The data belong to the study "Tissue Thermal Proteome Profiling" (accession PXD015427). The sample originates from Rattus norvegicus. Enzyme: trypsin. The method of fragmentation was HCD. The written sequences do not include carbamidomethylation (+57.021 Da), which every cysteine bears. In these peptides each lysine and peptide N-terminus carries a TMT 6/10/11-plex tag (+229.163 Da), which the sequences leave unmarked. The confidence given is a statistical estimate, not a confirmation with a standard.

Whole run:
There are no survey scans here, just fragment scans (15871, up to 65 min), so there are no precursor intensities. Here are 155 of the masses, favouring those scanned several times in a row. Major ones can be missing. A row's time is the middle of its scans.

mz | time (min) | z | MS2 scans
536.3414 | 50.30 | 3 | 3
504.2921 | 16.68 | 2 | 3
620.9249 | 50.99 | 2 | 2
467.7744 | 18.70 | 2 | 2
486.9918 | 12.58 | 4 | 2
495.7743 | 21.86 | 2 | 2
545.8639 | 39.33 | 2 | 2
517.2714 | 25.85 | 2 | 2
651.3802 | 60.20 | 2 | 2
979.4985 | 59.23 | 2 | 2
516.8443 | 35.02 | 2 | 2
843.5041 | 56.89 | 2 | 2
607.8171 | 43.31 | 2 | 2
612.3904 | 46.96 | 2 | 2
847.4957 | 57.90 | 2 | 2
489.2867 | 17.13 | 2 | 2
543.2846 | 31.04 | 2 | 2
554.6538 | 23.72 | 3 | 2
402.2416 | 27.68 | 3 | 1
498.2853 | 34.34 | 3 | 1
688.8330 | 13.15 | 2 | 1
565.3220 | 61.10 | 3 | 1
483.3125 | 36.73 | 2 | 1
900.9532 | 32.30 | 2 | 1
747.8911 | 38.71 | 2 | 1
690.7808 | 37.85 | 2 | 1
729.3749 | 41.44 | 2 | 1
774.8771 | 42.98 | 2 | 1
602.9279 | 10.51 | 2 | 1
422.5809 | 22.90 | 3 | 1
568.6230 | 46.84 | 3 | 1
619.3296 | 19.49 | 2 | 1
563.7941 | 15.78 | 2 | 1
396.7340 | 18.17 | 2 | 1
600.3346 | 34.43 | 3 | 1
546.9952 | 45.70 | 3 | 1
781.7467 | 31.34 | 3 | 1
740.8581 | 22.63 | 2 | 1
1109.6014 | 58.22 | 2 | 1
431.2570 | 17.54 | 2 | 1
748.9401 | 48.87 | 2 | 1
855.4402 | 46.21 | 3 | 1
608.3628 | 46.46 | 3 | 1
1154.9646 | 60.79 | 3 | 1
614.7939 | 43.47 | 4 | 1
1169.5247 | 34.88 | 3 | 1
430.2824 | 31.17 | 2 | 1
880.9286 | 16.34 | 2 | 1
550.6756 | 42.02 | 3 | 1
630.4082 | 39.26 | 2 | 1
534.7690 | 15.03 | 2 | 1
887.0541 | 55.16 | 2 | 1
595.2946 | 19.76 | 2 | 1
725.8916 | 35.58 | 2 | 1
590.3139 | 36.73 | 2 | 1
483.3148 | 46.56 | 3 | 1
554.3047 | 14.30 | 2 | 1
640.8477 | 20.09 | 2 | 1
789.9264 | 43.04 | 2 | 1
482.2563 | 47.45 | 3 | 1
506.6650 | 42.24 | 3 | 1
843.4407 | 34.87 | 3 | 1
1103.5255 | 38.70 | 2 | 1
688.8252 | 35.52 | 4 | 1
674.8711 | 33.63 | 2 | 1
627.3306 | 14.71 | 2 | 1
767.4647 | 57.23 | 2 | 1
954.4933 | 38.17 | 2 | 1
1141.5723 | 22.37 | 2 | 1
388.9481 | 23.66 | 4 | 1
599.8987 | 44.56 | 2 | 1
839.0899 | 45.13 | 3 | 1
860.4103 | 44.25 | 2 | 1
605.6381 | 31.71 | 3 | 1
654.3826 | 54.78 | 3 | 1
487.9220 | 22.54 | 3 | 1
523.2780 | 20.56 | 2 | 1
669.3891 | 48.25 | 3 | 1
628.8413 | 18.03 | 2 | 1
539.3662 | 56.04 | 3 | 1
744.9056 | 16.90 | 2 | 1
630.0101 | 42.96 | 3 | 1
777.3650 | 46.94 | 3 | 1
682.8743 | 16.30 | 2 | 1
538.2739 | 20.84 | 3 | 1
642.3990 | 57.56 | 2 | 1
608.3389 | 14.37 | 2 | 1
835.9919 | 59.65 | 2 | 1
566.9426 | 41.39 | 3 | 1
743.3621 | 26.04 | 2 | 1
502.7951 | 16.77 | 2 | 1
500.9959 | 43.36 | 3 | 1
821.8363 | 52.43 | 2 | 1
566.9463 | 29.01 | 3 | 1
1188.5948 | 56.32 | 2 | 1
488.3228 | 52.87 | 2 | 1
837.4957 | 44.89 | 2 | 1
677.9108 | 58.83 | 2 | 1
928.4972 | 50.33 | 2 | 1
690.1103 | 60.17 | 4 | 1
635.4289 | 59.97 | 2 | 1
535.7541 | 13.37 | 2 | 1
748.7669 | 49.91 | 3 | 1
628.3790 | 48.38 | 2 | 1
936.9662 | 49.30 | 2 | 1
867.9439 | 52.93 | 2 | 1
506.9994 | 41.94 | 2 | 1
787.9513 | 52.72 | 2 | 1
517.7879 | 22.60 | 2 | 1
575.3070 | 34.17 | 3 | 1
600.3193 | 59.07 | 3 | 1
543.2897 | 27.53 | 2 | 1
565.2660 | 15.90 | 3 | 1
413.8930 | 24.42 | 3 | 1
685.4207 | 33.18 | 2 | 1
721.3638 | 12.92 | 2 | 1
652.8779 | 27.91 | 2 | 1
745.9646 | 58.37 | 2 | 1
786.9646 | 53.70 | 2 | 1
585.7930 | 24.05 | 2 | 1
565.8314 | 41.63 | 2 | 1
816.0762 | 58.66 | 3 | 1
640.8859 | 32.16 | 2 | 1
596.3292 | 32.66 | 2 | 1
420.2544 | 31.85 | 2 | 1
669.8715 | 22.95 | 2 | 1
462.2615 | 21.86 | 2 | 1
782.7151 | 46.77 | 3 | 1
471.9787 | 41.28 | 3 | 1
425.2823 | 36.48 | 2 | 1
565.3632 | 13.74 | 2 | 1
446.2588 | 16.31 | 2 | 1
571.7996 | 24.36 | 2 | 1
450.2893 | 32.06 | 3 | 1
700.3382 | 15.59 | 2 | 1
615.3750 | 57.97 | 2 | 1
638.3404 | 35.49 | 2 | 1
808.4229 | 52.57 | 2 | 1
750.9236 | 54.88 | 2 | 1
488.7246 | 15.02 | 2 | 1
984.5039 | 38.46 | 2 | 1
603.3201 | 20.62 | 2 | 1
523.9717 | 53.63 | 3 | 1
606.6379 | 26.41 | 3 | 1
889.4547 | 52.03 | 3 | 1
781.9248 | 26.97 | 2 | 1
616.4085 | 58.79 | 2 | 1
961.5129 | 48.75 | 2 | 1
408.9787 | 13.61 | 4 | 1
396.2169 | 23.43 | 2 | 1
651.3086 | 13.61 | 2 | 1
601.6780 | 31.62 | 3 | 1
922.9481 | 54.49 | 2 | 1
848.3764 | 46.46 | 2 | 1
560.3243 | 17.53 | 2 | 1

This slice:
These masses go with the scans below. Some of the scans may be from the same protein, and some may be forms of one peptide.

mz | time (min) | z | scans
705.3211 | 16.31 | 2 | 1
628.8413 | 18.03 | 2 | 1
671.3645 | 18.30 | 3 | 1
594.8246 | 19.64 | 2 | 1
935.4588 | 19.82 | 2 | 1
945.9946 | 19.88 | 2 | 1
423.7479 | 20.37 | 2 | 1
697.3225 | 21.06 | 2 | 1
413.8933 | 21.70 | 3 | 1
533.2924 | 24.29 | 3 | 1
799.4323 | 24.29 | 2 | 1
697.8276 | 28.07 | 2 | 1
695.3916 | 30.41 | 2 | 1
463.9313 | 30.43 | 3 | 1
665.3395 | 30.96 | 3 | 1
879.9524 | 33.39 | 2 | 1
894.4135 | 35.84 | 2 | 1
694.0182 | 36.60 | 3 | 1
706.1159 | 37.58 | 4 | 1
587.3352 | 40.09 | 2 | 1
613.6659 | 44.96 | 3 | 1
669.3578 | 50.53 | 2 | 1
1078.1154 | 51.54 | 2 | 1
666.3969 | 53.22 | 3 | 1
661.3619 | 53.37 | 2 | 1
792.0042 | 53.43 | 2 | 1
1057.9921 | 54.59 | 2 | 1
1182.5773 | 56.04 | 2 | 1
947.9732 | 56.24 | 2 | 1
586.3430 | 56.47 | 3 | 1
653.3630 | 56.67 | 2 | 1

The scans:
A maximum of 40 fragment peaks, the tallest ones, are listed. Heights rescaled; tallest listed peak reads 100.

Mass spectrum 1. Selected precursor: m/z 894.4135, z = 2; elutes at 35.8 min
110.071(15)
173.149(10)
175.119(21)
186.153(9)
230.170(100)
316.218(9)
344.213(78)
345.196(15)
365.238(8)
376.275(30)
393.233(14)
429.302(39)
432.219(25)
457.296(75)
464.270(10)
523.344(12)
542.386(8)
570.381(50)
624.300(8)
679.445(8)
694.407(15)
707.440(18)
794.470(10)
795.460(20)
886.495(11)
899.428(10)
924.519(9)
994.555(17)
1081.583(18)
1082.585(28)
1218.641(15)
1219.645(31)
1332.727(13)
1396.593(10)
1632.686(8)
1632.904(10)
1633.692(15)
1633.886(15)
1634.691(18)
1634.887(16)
Candidates, best first:
  YACFQVENDQER (fairly confident)
From: SEC24 homolog C, COPII coat complex component (Sec24c, A0A0G2K626)
Assignments: {"y1": 175.119, "intact tag": 230.170, "a1": 365.238, "b1": 393.233, "y3": 432.219, "b2": 464.270, "b3": 624.300, "b5": 899.428}

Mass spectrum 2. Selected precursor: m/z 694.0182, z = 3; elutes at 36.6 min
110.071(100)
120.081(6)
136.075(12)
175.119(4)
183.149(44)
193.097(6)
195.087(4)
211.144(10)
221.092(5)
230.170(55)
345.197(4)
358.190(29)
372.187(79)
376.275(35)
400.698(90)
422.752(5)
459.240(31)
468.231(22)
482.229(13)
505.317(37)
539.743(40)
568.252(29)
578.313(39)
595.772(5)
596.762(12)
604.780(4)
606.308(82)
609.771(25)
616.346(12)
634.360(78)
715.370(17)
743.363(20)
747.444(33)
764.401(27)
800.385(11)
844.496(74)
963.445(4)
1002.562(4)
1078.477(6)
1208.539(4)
Candidates, best first:
  DNFHGYDGTPIEEK (confident)
From: Protein SPT2 homolog (Spty2d1, A0A8I6AF29)
Assignments: {"immonium H": 110.071, "immonium F": 120.081, "immonium Y": 136.075, "int. PI-CO": 183.149, "int. GY-CO": 193.097, "int. HG": 195.087, "int. PI": 211.144, "int. GY": 221.092, "intact tag": 230.170, "b1": 345.197, "b4++": 372.187, "y1": 376.275, "b5++": 400.698, "y5++": 422.752, "b2": 459.240, "b6++": 482.229, "y2": 505.317, "b7++": 539.743, "b8++": 568.252, "a3": 578.313, "b3": 606.308, "b9-H2O++": 609.771, "y3-H2O": 616.346, "y3": 634.360, "a4": 715.370, "b4": 743.363, "y4": 747.444, "b5": 800.385, "y5": 844.496, "b6": 963.445, "y7": 1002.562, "b7": 1078.477}

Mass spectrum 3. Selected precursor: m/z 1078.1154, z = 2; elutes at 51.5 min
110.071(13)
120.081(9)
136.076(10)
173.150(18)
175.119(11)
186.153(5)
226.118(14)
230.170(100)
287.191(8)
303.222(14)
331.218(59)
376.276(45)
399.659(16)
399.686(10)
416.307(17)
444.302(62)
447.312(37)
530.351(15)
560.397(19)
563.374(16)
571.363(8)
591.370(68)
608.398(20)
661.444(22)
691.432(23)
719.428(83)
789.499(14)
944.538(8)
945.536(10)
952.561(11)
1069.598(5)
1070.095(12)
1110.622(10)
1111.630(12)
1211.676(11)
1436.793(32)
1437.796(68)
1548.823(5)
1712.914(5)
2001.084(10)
Candidates, best first:
  TLFQPQTGTYQTLAK (confident)
From: SEC24 homolog C, COPII coat complex component (Sec24c, A0A0G2K626)
Assignments: {"immonium F": 120.081, "immonium Y": 136.076, "int. QP": 226.118, "intact tag": 230.170, "a1": 303.222, "b1": 331.218, "y1": 376.276, "a2": 416.307, "b2": 444.302, "y2": 447.312, "y3": 560.397, "a3": 563.374, "b3": 591.370, "y4": 661.444, "a4": 691.432, "b4": 719.428, "y5": 789.499, "b6": 944.538, "y6": 952.561, "parent-NH3++": 1069.598, "y9": 1211.676, "y11": 1436.793}

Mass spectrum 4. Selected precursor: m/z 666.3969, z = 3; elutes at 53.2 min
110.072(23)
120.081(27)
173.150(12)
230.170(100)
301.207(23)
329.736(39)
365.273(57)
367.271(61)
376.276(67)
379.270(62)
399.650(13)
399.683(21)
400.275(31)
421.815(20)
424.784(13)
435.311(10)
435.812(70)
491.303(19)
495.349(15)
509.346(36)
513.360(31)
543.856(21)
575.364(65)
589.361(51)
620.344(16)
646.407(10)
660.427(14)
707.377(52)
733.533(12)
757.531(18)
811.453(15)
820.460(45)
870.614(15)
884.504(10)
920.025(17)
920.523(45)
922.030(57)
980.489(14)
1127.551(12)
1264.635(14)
Candidates, best first:
  KAVLFCLSEDK (confident)
From: Cofilin-1 (Cfl1, P45592)
Assignments: {"immonium F": 120.081, "intact tag": 230.170, "b2++": 329.736, "y1": 376.276, "b3++": 379.270, "b4++": 435.812, "y2": 491.303, "b5++": 509.346, "b6++": 589.361, "y3": 620.344, "y4": 707.377, "b3": 757.531, "b10++": 811.453, "y5": 820.460, "b4": 870.614, "y6": 980.489, "y7": 1127.551}

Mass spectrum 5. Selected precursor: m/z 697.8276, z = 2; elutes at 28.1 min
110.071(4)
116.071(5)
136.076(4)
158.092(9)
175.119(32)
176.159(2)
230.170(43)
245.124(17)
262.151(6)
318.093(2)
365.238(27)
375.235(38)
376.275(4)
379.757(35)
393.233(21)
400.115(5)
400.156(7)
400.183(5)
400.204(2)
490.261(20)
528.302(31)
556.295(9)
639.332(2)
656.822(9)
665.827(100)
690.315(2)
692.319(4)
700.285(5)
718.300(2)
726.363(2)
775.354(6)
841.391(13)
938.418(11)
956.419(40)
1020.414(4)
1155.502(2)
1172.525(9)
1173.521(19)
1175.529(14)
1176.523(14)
Candidates, best first:
  YYM[Oxidation]SDDISR (confident)
From: Transcriptional regulator ATRX (Atrx, A0A8I6GFB1)
Assignments: {"immonium Y": 136.076, "y1-NH3": 158.092, "y1": 175.119, "intact tag": 230.170, "y2-NH3": 245.124, "y2": 262.151, "int. SDD": 318.093, "a1": 365.238, "y3": 375.235, "b1": 393.233, "y4": 490.261, "a2": 528.302, "b2": 556.295, "b3-CH4SO": 639.332, "parent-CH4SO++": 665.827, "y6": 692.319, "b4-CH4SO": 726.363, "y7-CH4SO": 775.354, "b5-CH4SO": 841.391, "y8-CH4SO": 938.418, "b6-CH4SO": 956.419, "b6": 1020.414}

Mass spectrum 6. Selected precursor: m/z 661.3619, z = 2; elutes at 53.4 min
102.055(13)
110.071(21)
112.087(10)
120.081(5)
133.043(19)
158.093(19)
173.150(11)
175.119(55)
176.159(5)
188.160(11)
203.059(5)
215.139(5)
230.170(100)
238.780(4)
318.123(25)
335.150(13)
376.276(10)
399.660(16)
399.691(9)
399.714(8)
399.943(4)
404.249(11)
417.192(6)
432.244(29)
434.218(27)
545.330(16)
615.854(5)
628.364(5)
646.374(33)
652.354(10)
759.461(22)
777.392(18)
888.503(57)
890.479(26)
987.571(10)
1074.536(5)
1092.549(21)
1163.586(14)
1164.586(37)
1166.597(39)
Candidates, best first:
  W[Oxidation]LTLEVCR (fairly confident)
From: Muscleblind-like protein 1 (Mbnl1, A0A8I6B1J2) (or a close relative)
Assignments: {"immonium E": 102.055, "immonium R-NH3": 112.087, "immonium C(cam)": 133.043, "y1-NH3": 158.093, "y1": 175.119, "int. LT": 215.139, "intact tag": 230.170, "y2-NH3": 318.123, "y2": 335.150, "a1": 404.249, "y3-NH3": 417.192, "b1": 432.244, "y3": 434.218, "b2": 545.330, "b3-H2O": 628.364, "b3": 646.374, "parent-H2O++": 652.354, "b4": 759.461, "y6": 777.392, "b5": 888.503, "y7": 890.479, "b6": 987.571}

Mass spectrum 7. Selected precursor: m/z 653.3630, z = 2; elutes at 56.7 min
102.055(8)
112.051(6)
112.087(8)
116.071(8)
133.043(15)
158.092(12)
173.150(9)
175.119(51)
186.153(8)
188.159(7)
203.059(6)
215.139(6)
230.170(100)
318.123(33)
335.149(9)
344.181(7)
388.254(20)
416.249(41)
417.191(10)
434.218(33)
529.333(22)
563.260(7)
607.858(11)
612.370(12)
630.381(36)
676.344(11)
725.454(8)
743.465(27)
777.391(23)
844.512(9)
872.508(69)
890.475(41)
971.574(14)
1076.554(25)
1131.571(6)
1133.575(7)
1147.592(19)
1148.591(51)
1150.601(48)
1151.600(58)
Compared with scan 6, the neutral mass is about 16.00 Da lighter. Shared peaks include scan 6's y1, y2, y3, y6 and y7. Moved by the same mass: that scan's b1 to 416.249, b2 to 529.333, b3 to 630.381, b4 to 743.465, b5 to 872.508.
Candidates, best first:
  WLTLEVCR (confident)
From: Muscleblind-like protein 1 (Mbnl1, A0A8I6B1J2) (or a close relative)
Assignments: {"immonium E": 102.055, "immonium R-NH3": 112.087, "immonium C(cam)": 133.043, "y1-NH3": 158.092, "y1": 175.119, "int. LT": 215.139, "intact tag": 230.170, "y2-NH3": 318.123, "y2": 335.149, "int. TLE": 344.181, "a1": 388.254, "b1": 416.249, "y3-NH3": 417.191, "y3": 434.218, "b2": 529.333, "y4": 563.260, "b3-H2O": 612.370, "b3": 630.381, "y5": 676.344, "b4-H2O": 725.454, "b4": 743.465, "y6": 777.391, "a5": 844.512, "b5": 872.508, "y7": 890.475, "b6": 971.574}

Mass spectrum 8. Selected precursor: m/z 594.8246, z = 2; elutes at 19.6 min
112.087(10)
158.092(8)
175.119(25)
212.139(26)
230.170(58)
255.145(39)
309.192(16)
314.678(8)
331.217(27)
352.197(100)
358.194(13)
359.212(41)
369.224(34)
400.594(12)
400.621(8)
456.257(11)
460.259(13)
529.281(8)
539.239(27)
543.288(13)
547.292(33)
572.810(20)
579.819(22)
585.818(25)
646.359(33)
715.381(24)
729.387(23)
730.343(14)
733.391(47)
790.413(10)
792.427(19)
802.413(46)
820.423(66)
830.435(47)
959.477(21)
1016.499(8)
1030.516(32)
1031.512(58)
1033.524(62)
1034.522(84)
Candidates, best first:
  ETSVSSPPR (confident)
From: Golgin B1 (Golgb1, G3V6A8)
Assignments: {"immonium R-NH3": 112.087, "y1-NH3": 158.092, "y1": 175.119, "intact tag": 230.170, "y2-NH3": 255.145, "a1": 331.217, "y3-NH3": 352.197, "b1": 359.212, "y3": 369.224, "y4": 456.257, "b2": 460.259, "b3-H2O": 529.281, "y5": 543.288, "b3": 547.292, "parent-H2O++": 585.818, "b4": 646.359, "b5-H2O": 715.381, "y7": 729.387, "b5": 733.391, "a6": 792.427, "b6-H2O": 802.413, "b6": 820.423, "y8": 830.435}

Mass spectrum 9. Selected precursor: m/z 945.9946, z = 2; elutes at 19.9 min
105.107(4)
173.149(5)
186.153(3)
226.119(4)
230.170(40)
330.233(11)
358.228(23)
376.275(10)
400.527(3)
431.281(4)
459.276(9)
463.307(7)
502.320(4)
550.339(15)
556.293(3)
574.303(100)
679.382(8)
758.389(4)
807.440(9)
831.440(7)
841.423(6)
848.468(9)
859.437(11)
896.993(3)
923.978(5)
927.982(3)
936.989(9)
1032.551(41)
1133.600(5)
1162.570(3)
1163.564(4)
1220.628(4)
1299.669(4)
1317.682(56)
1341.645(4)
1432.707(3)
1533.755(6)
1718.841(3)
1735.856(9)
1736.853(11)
Candidates, best first:
  QTDPSTPQQESSK (confident)
From: Cyclin-dependent kinase 13 (Cdk13, A0A8I6AEX0)
Assignments: {"int. PQ": 226.119, "intact tag": 230.170, "a1": 330.233, "b1": 358.228, "y1": 376.275, "a2": 431.281, "b2": 459.276, "y2": 463.307, "y3": 550.339, "b3-H2O": 556.293, "b3": 574.303, "y4": 679.382, "b5": 758.389, "y5": 807.440, "a6": 831.440, "b6-H2O": 841.423, "b6": 859.437, "parent-H2O++": 936.989, "y7": 1032.551, "y8": 1133.600, "y9": 1220.628, "y10-H2O": 1299.669, "y10": 1317.682, "b10": 1341.645, "y11": 1432.707, "y12": 1533.755}

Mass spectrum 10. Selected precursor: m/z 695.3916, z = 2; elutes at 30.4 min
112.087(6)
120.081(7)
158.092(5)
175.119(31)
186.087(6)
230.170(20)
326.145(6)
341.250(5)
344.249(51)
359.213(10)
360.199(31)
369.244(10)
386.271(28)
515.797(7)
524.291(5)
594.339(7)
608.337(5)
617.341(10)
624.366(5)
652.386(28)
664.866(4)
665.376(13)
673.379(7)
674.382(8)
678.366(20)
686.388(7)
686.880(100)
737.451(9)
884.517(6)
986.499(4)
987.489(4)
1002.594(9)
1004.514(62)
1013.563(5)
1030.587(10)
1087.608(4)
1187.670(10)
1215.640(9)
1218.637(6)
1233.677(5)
Candidates, best first:
  RPTGLFEGQR (fairly confident)
From: Phosphoglucomutase-like protein 5 (Pgm5, D3ZVR9)
Assignments: {"immonium R-NH3": 112.087, "immonium F": 120.081, "y1-NH3": 158.092, "y1": 175.119, "int. GQ": 186.087, "intact tag": 230.170, "y3": 360.199, "b1": 386.271, "b7++": 515.797, "b9++": 608.337, "b4-NH3": 624.366, "parent-H2O++": 686.388, "parent-NH3++": 686.880, "b5-NH3": 737.451, "b6-NH3": 884.517, "y9-H2O": 986.499, "y9-NH3": 987.489, "a7": 1002.594, "y9": 1004.514, "b7-NH3": 1013.563, "b7": 1030.587, "b8": 1087.608}

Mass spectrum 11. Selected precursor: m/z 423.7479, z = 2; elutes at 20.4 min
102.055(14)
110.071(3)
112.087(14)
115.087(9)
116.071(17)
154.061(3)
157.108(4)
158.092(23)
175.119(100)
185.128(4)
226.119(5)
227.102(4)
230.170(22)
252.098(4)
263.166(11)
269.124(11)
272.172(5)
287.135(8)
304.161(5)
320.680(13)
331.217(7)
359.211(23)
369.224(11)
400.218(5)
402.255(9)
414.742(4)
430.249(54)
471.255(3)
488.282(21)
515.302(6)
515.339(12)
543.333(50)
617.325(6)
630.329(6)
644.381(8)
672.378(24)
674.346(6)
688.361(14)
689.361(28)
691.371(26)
Candidates, best first: none found

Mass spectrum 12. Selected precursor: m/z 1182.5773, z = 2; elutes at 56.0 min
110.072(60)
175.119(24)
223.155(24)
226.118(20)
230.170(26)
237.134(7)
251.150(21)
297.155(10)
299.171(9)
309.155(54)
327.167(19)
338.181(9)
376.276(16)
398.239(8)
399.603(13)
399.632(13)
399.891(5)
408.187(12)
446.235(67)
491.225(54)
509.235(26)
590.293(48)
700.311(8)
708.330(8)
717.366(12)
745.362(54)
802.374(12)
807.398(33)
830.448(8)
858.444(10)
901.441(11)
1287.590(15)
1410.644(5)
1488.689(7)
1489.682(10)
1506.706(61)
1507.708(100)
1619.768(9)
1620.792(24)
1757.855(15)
Candidates, best first: not identified

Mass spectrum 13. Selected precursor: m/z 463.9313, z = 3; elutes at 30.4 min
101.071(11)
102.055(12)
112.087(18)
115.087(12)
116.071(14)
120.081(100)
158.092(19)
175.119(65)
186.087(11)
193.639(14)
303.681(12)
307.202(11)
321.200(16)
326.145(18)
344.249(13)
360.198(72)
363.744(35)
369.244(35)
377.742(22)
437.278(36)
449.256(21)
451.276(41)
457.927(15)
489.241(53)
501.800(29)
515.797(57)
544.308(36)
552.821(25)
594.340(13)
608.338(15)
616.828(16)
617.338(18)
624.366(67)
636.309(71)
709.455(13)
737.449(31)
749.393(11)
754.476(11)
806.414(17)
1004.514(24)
The same neutral mass as scan 10, at another charge and at about the same time. Recurring here: that scan's b7++, b9++, y1, y3 and y9.
Candidates, best first:
  RPTGLFEGQR (confident)
From: Phosphoglucomutase-like protein 5 (Pgm5, D3ZVR9)
Assignments: {"immonium Q": 101.071, "immonium E": 102.055, "immonium R-NH3": 112.087, "immonium F": 120.081, "y1-NH3": 158.092, "y1": 175.119, "int. GQ": 186.087, "b1++": 193.639, "b4++": 321.200, "y3": 360.198, "b5++": 377.742, "b6++": 451.276, "parent-H2O+++": 457.927, "y4": 489.241, "b7++": 515.797, "b8++": 544.308, "b9++": 608.338, "b4-NH3": 624.366, "y5": 636.309, "b5-NH3": 737.449, "y6": 749.393, "b5": 754.476, "y7": 806.414, "y9": 1004.514}

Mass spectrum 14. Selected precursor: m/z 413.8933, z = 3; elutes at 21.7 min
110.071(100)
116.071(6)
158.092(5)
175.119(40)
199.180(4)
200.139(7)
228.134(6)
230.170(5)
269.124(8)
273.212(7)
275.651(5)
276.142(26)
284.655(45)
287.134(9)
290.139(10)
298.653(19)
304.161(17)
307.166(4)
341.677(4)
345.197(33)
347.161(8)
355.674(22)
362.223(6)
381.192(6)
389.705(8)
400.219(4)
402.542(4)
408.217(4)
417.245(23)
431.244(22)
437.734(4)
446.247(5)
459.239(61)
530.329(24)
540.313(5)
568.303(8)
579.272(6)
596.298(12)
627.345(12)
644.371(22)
Candidates, best first:
  DNHNLIER (confident)
From: Transcription factor EB (Tfeb, A0A8I6ATP3) (or a close relative)
Assignments: {"immonium H": 110.071, "y1-NH3": 158.092, "y1": 175.119, "int. NL-CO": 200.139, "int. NL": 228.134, "intact tag": 230.170, "y2-NH3": 287.134, "b3-NH3++": 290.139, "b3++": 298.653, "y2": 304.161, "b1": 345.197, "b4-NH3++": 347.161, "b4++": 355.674, "y3-NH3": 400.219, "parent-NH3+++": 408.217, "y3": 417.245, "a2": 431.244, "b2": 459.239, "y4": 530.329, "a3": 568.303, "b3-NH3": 579.272, "b3": 596.298, "y5-NH3": 627.345, "y5": 644.371}

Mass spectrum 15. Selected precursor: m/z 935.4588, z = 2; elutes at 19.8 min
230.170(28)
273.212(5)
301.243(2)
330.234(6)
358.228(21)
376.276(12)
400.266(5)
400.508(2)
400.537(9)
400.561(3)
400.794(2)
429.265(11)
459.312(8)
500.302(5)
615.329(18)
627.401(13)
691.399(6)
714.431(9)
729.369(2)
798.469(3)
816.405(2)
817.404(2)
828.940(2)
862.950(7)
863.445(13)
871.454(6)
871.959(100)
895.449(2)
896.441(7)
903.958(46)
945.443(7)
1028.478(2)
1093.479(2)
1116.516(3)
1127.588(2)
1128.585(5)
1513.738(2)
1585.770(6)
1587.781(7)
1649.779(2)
Candidates, best first:
  QAADNSEM[Oxidation]SPAM[Oxidation]K (confident)
From: Transcriptional regulator ATRX (Atrx, A0A8I6GFB1)
Assignments: {"intact tag": 230.170, "a1": 330.234, "b1": 358.228, "y1": 376.276, "b2": 429.265, "y2-CH4SO": 459.312, "b3": 500.302, "b4": 615.329, "y4-CH4SO": 627.401, "y4": 691.399, "y5-CH4SO": 714.431, "b5": 729.369, "b6": 816.405, "b6 isotope": 817.404, "b7": 945.443, "b8-CH4SO": 1028.478}

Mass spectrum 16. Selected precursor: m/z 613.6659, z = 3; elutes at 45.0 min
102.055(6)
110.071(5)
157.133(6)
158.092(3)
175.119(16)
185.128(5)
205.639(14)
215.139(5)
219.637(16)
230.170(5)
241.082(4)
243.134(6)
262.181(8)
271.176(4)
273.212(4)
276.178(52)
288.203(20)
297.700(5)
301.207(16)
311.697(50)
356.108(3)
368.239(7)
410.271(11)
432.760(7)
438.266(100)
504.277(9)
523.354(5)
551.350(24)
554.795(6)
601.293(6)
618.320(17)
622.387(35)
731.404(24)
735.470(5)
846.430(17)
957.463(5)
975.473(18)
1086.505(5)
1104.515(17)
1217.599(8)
Candidates, best first:
  AHLALEEDLNSEIR (confident)
From: Transcriptional regulator ATRX (Atrx, A0A8I6GFB1)
Assignments: {"immonium E": 102.055, "immonium H": 110.071, "int. LA-CO": 157.133, "y1-NH3": 158.092, "y1": 175.119, "int. LA": 185.128, "int. LE-CO": 215.139, "b2++": 219.637, "intact tag": 230.170, "int. LE": 243.134, "y2-NH3": 271.176, "a1": 273.212, "b3++": 276.178, "y2": 288.203, "b1": 301.207, "b4++": 311.697, "b5++": 368.239, "a2": 410.271, "b6++": 432.760, "b2": 438.266, "y4": 504.277, "a3": 523.354, "b3": 551.350, "b8++": 554.795, "y5-NH3": 601.293, "y5": 618.320, "b4": 622.387, "y6": 731.404, "b5": 735.470, "y7": 846.430, "y8-H2O": 957.463, "y8": 975.473, "y9-H2O": 1086.505, "y9": 1104.515, "y10": 1217.599}

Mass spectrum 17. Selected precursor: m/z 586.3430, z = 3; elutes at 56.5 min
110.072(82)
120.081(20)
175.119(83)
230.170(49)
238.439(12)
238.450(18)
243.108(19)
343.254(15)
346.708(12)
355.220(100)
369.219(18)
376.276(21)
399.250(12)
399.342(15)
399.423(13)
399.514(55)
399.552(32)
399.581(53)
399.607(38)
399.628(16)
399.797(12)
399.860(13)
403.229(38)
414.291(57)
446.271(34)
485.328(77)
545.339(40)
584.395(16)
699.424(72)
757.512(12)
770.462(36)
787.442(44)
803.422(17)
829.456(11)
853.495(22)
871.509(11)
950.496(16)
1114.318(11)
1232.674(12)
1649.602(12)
Candidates, best first:
  LAAVDATVNQVLASR (confident)
From: Protein disulfide-isomerase A6 (Pdia6, Q63081)
Assignments: {"y1": 175.119, "intact tag": 230.170, "int. NQ": 243.108, "b1": 343.254, "b2": 414.291, "y4": 446.271, "b3": 485.328, "y5": 545.339, "b4": 584.395, "b5": 699.424, "b6": 770.462, "y7": 787.442, "b7-H2O": 853.495, "b7": 871.509}

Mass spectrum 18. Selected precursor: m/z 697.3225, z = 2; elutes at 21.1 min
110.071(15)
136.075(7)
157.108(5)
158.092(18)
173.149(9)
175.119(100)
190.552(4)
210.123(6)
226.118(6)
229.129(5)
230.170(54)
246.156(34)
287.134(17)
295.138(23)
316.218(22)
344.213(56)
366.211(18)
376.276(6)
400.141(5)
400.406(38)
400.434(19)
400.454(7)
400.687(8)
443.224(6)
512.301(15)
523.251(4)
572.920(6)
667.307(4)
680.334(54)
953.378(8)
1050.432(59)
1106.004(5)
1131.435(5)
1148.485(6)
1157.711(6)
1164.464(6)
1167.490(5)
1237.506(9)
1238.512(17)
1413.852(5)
Candidates, best first:
  NPAMCSEEAR (confident)
From: E3 ubiquitin-protein ligase XIAP (Xiap, Q9R0I6)
Assignments: {"y1-H2O": 157.108, "y1-NH3": 158.092, "y1": 175.119, "y2-NH3": 229.129, "intact tag": 230.170, "y2": 246.156, "y5-H2O++": 287.134, "a1": 316.218, "b1": 344.213, "b3": 512.301, "y8": 953.378, "y9": 1050.432, "b8": 1148.485}

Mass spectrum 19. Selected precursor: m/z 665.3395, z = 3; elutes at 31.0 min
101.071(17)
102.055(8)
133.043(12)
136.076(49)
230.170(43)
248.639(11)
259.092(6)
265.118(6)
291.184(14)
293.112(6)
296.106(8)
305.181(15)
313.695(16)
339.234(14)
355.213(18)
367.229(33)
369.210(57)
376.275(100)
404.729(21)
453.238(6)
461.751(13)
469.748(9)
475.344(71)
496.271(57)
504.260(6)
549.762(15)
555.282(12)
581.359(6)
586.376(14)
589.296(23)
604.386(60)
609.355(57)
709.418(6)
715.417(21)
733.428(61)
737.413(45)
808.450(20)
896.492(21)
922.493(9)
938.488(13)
Candidates, best first: no peptide assigned

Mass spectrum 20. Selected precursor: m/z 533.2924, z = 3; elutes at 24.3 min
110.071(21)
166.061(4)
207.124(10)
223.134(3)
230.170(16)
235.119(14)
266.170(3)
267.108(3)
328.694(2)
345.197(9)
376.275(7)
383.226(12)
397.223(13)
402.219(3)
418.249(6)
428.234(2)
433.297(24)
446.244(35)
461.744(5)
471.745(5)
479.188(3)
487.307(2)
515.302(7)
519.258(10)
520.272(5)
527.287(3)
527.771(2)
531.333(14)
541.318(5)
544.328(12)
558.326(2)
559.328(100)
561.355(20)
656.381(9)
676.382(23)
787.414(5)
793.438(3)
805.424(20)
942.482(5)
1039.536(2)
Candidates, best first:
  DTLPHEDQGK (confident)
From: Serine protease inhibitor A3K (Serpina3k, P05545)
Assignments: {"immonium H": 110.071, "int. PH-CO": 207.124, "intact tag": 230.170, "int. PH": 235.119, "int. HE": 267.108, "b1": 345.197, "y1": 376.275, "b5++": 397.223, "a2": 418.249, "b2-H2O": 428.234, "y2": 433.297, "b2": 446.244, "b6++": 461.744, "y6++": 471.745, "int. PHED": 479.188, "b7++": 519.258, "y7++": 520.272, "parent-H2O+++": 527.287, "a3": 531.333, "b3-H2O": 541.318, "y3-NH3": 544.328, "b3": 559.328, "y3": 561.355, "b4": 656.381, "y4": 676.382, "y5-H2O": 787.414, "b5": 793.438, "y5": 805.424, "y6": 942.482, "y7": 1039.536}

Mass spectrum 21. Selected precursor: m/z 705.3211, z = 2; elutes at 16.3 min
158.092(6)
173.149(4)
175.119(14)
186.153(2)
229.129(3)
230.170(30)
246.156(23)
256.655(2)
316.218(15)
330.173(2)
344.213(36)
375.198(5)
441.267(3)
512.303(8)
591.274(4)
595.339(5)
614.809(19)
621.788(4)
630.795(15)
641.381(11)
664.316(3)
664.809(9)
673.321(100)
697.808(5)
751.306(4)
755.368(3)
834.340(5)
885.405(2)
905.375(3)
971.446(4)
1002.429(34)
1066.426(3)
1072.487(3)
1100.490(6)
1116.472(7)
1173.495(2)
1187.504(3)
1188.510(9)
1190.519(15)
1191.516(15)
Compared with scan 18, the neutral mass is about 16.00 Da heavier. Recurring here: that scan's b1, b3, y1 and y2. Shifted by that mass: that scan's y9 to 1066.426.
Candidates, best first:
  NPAM[Oxidation]CSEEAR (confident)
From: E3 ubiquitin-protein ligase XIAP (Xiap, Q9R0I6)
Assignments: {"y1-NH3": 158.092, "y1": 175.119, "y2-NH3": 229.129, "intact tag": 230.170, "y2": 246.156, "a1": 316.218, "b1": 344.213, "y3": 375.198, "b2": 441.267, "b3": 512.303, "y5": 591.274, "b4-CH4SO": 595.339, "parent-CH4SO++": 673.321, "y6": 751.306, "b5-CH4SO": 755.368, "y7-CH4SO": 834.340, "y8-CH4SO": 905.375, "b7-CH4SO": 971.446, "y9-CH4SO": 1002.429, "y9": 1066.426, "b8-CH4SO": 1100.490}

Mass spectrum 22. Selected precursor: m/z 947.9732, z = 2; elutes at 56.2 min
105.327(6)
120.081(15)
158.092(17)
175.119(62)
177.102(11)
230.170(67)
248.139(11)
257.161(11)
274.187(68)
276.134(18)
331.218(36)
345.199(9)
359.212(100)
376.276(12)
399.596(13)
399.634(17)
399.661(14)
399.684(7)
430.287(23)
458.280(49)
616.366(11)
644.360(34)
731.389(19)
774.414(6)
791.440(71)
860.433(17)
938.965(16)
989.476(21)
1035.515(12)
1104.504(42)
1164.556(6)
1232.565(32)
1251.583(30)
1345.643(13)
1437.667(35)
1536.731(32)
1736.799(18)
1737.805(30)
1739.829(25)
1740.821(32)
Candidates, best first:
  EVWSEEDQLFEVR (confident)
From: Telomeric repeat-binding factor (Terf2, D3ZJF7)
Assignments: {"immonium F": 120.081, "y1-NH3": 158.092, "y1": 175.119, "intact tag": 230.170, "y2-NH3": 257.161, "y2": 274.187, "a1": 331.218, "b1": 359.212, "a2": 430.287, "b2": 458.280, "a3": 616.366, "b3": 644.360, "b4": 731.389, "y6-NH3": 774.414, "y6": 791.440, "b5": 860.433, "parent-H2O++": 938.965, "b6": 989.476, "y8": 1035.515, "b7": 1104.504, "y9": 1164.556, "b8": 1232.565, "y10": 1251.583, "b9": 1345.643, "y11": 1437.667, "y12": 1536.731}

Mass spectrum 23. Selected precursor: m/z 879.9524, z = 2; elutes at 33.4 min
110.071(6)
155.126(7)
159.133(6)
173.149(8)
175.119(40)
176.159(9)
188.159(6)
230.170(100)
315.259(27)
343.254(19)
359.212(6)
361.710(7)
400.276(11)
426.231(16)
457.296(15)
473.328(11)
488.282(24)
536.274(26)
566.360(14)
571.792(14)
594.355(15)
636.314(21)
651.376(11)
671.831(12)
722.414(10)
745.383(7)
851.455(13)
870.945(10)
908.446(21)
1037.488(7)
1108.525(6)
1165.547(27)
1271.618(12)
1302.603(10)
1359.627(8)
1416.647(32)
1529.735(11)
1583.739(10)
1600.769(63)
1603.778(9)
Candidates, best first:
  VGGHAAEYGAEALER (confident)
From: Hemoglobin subunit alpha (HBA, P01966, Bos taurus) (or a close relative), a common contaminant
Assignments: {"immonium H": 110.071, "y1": 175.119, "intact tag": 230.170, "b7++": 426.231, "y4": 488.282, "b9++": 536.274, "b10++": 571.792, "b11++": 636.314, "b5": 651.376, "b12++": 671.831, "b6": 722.414, "y7": 745.383, "b7": 851.455, "parent-H2O++": 870.945, "y8": 908.446, "y9": 1037.488, "y10": 1108.525, "b11": 1271.618}

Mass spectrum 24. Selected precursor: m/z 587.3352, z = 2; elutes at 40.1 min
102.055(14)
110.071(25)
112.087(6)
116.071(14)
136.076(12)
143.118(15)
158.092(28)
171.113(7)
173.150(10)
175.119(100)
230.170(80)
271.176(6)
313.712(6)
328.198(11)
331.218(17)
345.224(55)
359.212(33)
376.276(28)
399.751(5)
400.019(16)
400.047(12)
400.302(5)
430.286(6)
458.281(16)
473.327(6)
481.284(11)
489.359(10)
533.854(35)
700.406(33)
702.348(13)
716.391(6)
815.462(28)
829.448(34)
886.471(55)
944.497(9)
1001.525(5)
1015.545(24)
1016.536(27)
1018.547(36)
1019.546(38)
Candidates, best first:
  EVELEGIR (confident)
From: Golgin B1 (Golgb1, G3V6A8)
Assignments: {"immonium E": 102.055, "immonium R-NH3": 112.087, "int. GI-CO": 143.118, "y1-NH3": 158.092, "int. GI": 171.113, "y1": 175.119, "intact tag": 230.170, "y2-NH3": 271.176, "y3-NH3": 328.198, "a1": 331.218, "y3": 345.224, "b1": 359.212, "a2": 430.286, "b2": 458.281, "b4": 700.406, "y6": 716.391, "y7": 815.462, "b5": 829.448, "b6": 886.471}

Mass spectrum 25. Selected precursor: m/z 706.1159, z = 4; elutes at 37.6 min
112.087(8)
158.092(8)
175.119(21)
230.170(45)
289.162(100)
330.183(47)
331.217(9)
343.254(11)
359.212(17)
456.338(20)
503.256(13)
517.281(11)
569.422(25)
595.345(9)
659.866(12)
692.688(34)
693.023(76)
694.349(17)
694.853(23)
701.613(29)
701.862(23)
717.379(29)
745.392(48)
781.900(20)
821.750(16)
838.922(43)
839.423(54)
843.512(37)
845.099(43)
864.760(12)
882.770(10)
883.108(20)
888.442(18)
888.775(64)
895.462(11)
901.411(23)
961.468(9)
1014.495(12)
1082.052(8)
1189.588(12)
Candidates, best first: unidentified

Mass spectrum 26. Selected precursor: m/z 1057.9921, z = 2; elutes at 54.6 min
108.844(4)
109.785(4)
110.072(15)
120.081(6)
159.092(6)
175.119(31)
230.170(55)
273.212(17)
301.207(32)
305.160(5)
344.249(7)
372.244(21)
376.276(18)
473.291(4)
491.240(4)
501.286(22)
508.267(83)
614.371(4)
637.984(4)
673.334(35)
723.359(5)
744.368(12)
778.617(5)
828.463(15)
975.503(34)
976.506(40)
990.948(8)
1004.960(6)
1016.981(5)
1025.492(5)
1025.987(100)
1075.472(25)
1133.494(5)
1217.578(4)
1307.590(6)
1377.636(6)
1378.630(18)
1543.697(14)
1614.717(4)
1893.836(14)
Candidates, best first:
  AAEGDASEDGLM[Oxidation]VDWFR as its M+1 isotope (confident)
From: MICAL-like protein 2 (Micall2, D3ZEN0)
Assignments: {"immonium F": 120.081, "immonium W": 159.092, "y1": 175.119, "intact tag": 230.170, "a1": 273.212, "b1": 301.207, "y2-NH3": 305.160, "a2": 344.249, "b2": 372.244, "a3": 473.291, "y3-NH3": 491.240, "b3": 501.286, "y3": 508.267, "b5": 673.334, "b6": 744.368, "y8-CH4SO": 975.503, "y8-CH4SO isotope": 976.506, "parent-CH4SO++": 1025.492, "parent-CH4SO++ isotope": 1025.987, "b9": 1075.472, "y12-CH4SO": 1377.636, "y12-CH4SO isotope": 1378.630}

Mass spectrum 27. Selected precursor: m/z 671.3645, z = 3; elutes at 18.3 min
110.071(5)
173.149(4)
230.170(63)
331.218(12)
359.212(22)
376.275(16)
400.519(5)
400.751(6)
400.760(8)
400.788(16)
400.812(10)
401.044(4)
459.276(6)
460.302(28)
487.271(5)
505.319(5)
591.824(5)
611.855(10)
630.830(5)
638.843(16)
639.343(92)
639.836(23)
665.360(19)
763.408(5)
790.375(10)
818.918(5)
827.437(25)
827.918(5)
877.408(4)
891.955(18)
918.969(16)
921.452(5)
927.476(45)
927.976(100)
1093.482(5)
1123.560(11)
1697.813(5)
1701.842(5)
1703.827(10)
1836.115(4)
Candidates, best first:
  EQSSESSEGEKK (confident)
From: Transcriptional regulator ATRX (Atrx, A0A8I6GFB1)
Assignments: {"intact tag": 230.170, "a1": 331.218, "b1": 359.212, "y1": 376.275, "a2": 459.276, "y4++": 460.302, "b2": 487.271, "y7++": 611.855, "parent-H2O+++": 665.360, "y10++": 763.408, "b5": 790.375, "y11++": 827.437, "b6": 877.408, "b8": 1093.482}

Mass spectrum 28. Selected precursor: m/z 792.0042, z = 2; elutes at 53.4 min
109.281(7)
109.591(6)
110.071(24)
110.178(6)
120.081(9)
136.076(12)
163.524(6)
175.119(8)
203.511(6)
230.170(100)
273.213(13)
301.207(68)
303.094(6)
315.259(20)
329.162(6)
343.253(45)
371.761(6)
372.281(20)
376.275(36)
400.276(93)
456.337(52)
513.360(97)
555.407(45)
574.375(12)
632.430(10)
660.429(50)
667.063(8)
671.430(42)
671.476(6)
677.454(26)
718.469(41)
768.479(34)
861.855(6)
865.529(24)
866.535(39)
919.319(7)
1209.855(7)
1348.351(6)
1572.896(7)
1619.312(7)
Candidates, best first:
  LIVYPPPPTK (confident)
From: Sentrin-specific protease 7 (Senp7, D3ZF42)
Assignments: {"immonium Y": 136.076, "intact tag": 230.170, "a1": 315.259, "b1": 343.253, "y1": 376.275, "b2": 456.337, "b3": 555.407, "y3": 574.375, "y4": 671.430, "b4": 718.469, "y5": 768.479, "y6": 865.529}

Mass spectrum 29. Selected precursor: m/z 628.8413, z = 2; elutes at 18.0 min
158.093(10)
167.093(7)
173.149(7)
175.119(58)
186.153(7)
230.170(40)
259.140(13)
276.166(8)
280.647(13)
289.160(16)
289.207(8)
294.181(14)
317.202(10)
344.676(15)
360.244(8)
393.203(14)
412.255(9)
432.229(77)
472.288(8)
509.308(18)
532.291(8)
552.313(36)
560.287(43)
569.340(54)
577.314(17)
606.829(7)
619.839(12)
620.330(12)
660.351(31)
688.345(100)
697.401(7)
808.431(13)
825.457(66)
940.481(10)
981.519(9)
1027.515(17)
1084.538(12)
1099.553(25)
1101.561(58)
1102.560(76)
Candidates, best first:
  SDQQPPVTR (confident)
From: Inositol polyphosphate-4-phosphatase type I A (Inpp4a, Q62784)
Assignments: {"y1-NH3": 158.093, "y1": 175.119, "intact tag": 230.170, "y2-NH3": 259.140, "y2": 276.166, "a1": 289.207, "int. PPV": 294.181, "b1": 317.202, "b2": 432.229, "y4": 472.288, "a3": 532.291, "y5-NH3": 552.313, "b3": 560.287, "y5": 569.340, "parent-H2O++": 619.839, "parent-NH3++": 620.330, "a4": 660.351, "b4": 688.345, "y6": 697.401, "y7-NH3": 808.431, "y7": 825.457, "y8": 940.481, "b7": 981.519}

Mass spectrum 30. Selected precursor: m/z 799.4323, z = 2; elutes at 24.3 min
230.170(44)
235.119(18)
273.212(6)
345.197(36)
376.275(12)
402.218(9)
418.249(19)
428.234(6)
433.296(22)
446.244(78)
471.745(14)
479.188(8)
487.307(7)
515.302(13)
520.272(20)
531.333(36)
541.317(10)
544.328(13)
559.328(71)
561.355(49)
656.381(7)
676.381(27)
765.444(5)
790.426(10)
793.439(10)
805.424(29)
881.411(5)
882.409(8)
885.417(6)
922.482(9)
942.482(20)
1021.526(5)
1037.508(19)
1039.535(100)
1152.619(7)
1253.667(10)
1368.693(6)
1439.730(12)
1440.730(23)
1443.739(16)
Same neutral mass as scan 20, in a different charge state and at about the same time. Recurring here: scan 20's y2, y3, y4, y5, y6, y6++, y7 and y7++.
Candidates, best first:
  DTLPHEDQGK (confident)
From: Serine protease inhibitor A3K (Serpina3k, P05545)
Assignments: {"intact tag": 230.170, "int. PH": 235.119, "b1": 345.197, "y1": 376.275, "a2": 418.249, "b2-H2O": 428.234, "y2": 433.296, "b2": 446.244, "y6++": 471.745, "int. PHED": 479.188, "y7++": 520.272, "a3": 531.333, "b3-H2O": 541.317, "y3-NH3": 544.328, "b3": 559.328, "y3": 561.355, "b4": 656.381, "y4": 676.381, "a5": 765.444, "parent-H2O++": 790.426, "b5": 793.439, "y5": 805.424, "b6": 922.482, "y6": 942.482, "y7-H2O": 1021.526, "b7": 1037.508, "y7": 1039.535, "y8": 1152.619, "y9": 1253.667}

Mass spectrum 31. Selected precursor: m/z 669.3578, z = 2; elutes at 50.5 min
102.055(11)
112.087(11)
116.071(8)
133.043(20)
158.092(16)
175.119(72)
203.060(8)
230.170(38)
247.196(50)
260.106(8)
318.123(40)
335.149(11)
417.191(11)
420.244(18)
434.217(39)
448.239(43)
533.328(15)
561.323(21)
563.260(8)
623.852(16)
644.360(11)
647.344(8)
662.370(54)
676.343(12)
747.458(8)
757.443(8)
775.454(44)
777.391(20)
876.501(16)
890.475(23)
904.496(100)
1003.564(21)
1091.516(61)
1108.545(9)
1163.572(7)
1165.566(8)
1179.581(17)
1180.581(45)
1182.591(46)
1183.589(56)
Compared with scan 7, this peptide measures about 31.99 Da heavier. Shared peaks include scan 7's y1, y2, y3, y4, y5, y6 and y7. Moved by the same mass: scan 7's b1 to 448.239, b2 to 561.323, b3 to 662.370, b4 to 775.454, b5 to 904.496.
Candidates, best first:
  W[Dioxidation]LTLEVCR (fairly confident)
From: Muscleblind-like protein 1 (Mbnl1, A0A8I6B1J2) (or a close relative)
Assignments: {"immonium E": 102.055, "immonium R-NH3": 112.087, "immonium C(cam)": 133.043, "y1-NH3": 158.092, "y1": 175.119, "intact tag": 230.170, "int. VC": 260.106, "y2-NH3": 318.123, "y2": 335.149, "y3-NH3": 417.191, "a1": 420.244, "y3": 434.217, "b1": 448.239, "a2": 533.328, "b2": 561.323, "y4": 563.260, "b3-H2O": 644.360, "b3": 662.370, "y5": 676.343, "a4": 747.458, "b4-H2O": 757.443, "b4": 775.454, "y6": 777.391, "a5": 876.501, "y7": 890.475, "b5": 904.496, "b6": 1003.564}

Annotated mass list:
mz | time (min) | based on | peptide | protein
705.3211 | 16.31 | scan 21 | NPAM[Oxidation]CSEEAR | Xiap
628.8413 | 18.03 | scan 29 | SDQQPPVTR | Inpp4a
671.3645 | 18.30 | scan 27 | EQSSESSEGEKK | Atrx
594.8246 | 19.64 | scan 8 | ETSVSSPPR | Golgb1
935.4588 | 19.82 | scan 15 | QAADNSEM[Oxidation]SPAM[Oxidation]K | Atrx
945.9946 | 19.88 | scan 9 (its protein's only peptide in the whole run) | QTDPSTPQQESSK | Cdk13 (rests on one peptide)
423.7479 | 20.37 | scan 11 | no label | -
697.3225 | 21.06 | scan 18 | NPAMCSEEAR | Xiap
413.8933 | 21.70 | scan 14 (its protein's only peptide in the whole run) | DNHNLIER | Tfeb (or a close relative) (rests on one peptide)
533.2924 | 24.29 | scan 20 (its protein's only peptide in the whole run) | DTLPHEDQGK | Serpina3k (rests on one peptide)
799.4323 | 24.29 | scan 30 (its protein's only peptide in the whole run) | DTLPHEDQGK | Serpina3k (rests on one peptide)
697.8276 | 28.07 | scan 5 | YYM[Oxidation]SDDISR | Atrx
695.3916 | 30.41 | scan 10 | RPTGLFEGQR | Pgm5
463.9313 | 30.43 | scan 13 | RPTGLFEGQR | Pgm5
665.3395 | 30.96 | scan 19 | no label | -
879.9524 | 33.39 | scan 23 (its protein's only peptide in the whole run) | VGGHAAEYGAEALER | HBA of Bos taurus (or a close relative), a contaminant (rests on one peptide)
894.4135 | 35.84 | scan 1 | YACFQVENDQER | Sec24c
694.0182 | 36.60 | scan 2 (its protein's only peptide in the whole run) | DNFHGYDGTPIEEK | Spty2d1 (rests on one peptide)
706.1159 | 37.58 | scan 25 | no label | -
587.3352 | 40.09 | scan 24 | EVELEGIR | Golgb1
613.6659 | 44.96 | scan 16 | AHLALEEDLNSEIR | Atrx
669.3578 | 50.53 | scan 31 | W[Dioxidation]LTLEVCR | Mbnl1 (or a close relative)
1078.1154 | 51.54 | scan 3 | TLFQPQTGTYQTLAK | Sec24c
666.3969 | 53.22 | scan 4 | KAVLFCLSEDK | Cfl1
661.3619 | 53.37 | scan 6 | W[Oxidation]LTLEVCR | Mbnl1 (or a close relative)
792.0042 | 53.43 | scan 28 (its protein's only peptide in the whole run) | LIVYPPPPTK | Senp7 (rests on one peptide)
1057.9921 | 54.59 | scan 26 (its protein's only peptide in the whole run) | AAEGDASEDGLM[Oxidation]VDWFR as its M+1 isotope | Micall2 (rests on one peptide)
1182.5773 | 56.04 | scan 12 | no label | -
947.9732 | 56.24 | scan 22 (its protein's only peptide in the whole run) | EVWSEEDQLFEVR | Terf2 (rests on one peptide)
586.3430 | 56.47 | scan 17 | LAAVDATVNQVLASR | Pdia6
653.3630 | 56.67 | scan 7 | WLTLEVCR | Mbnl1 (or a close relative)

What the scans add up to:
- Scans 1 and 3: 2 peptides of SEC24 homolog C, COPII coat complex component (Sec24c, A0A0G2K626). These scans cover residues 695-709 and 747-758 of its 1118 residues.
- Scans 5, 15, 16 and 27: 4 peptides of Transcriptional regulator ATRX (Atrx, A0A8I6GFB1). These scans cover residues 202-210, 375-387, 404-417 and 955-966 of its 2471 residues.
- Scans 8 and 24: 2 peptides of Golgin B1 (Golgb1, G3V6A8). These scans cover residues 1060-1067 and 1131-1139 of its 3228 residues.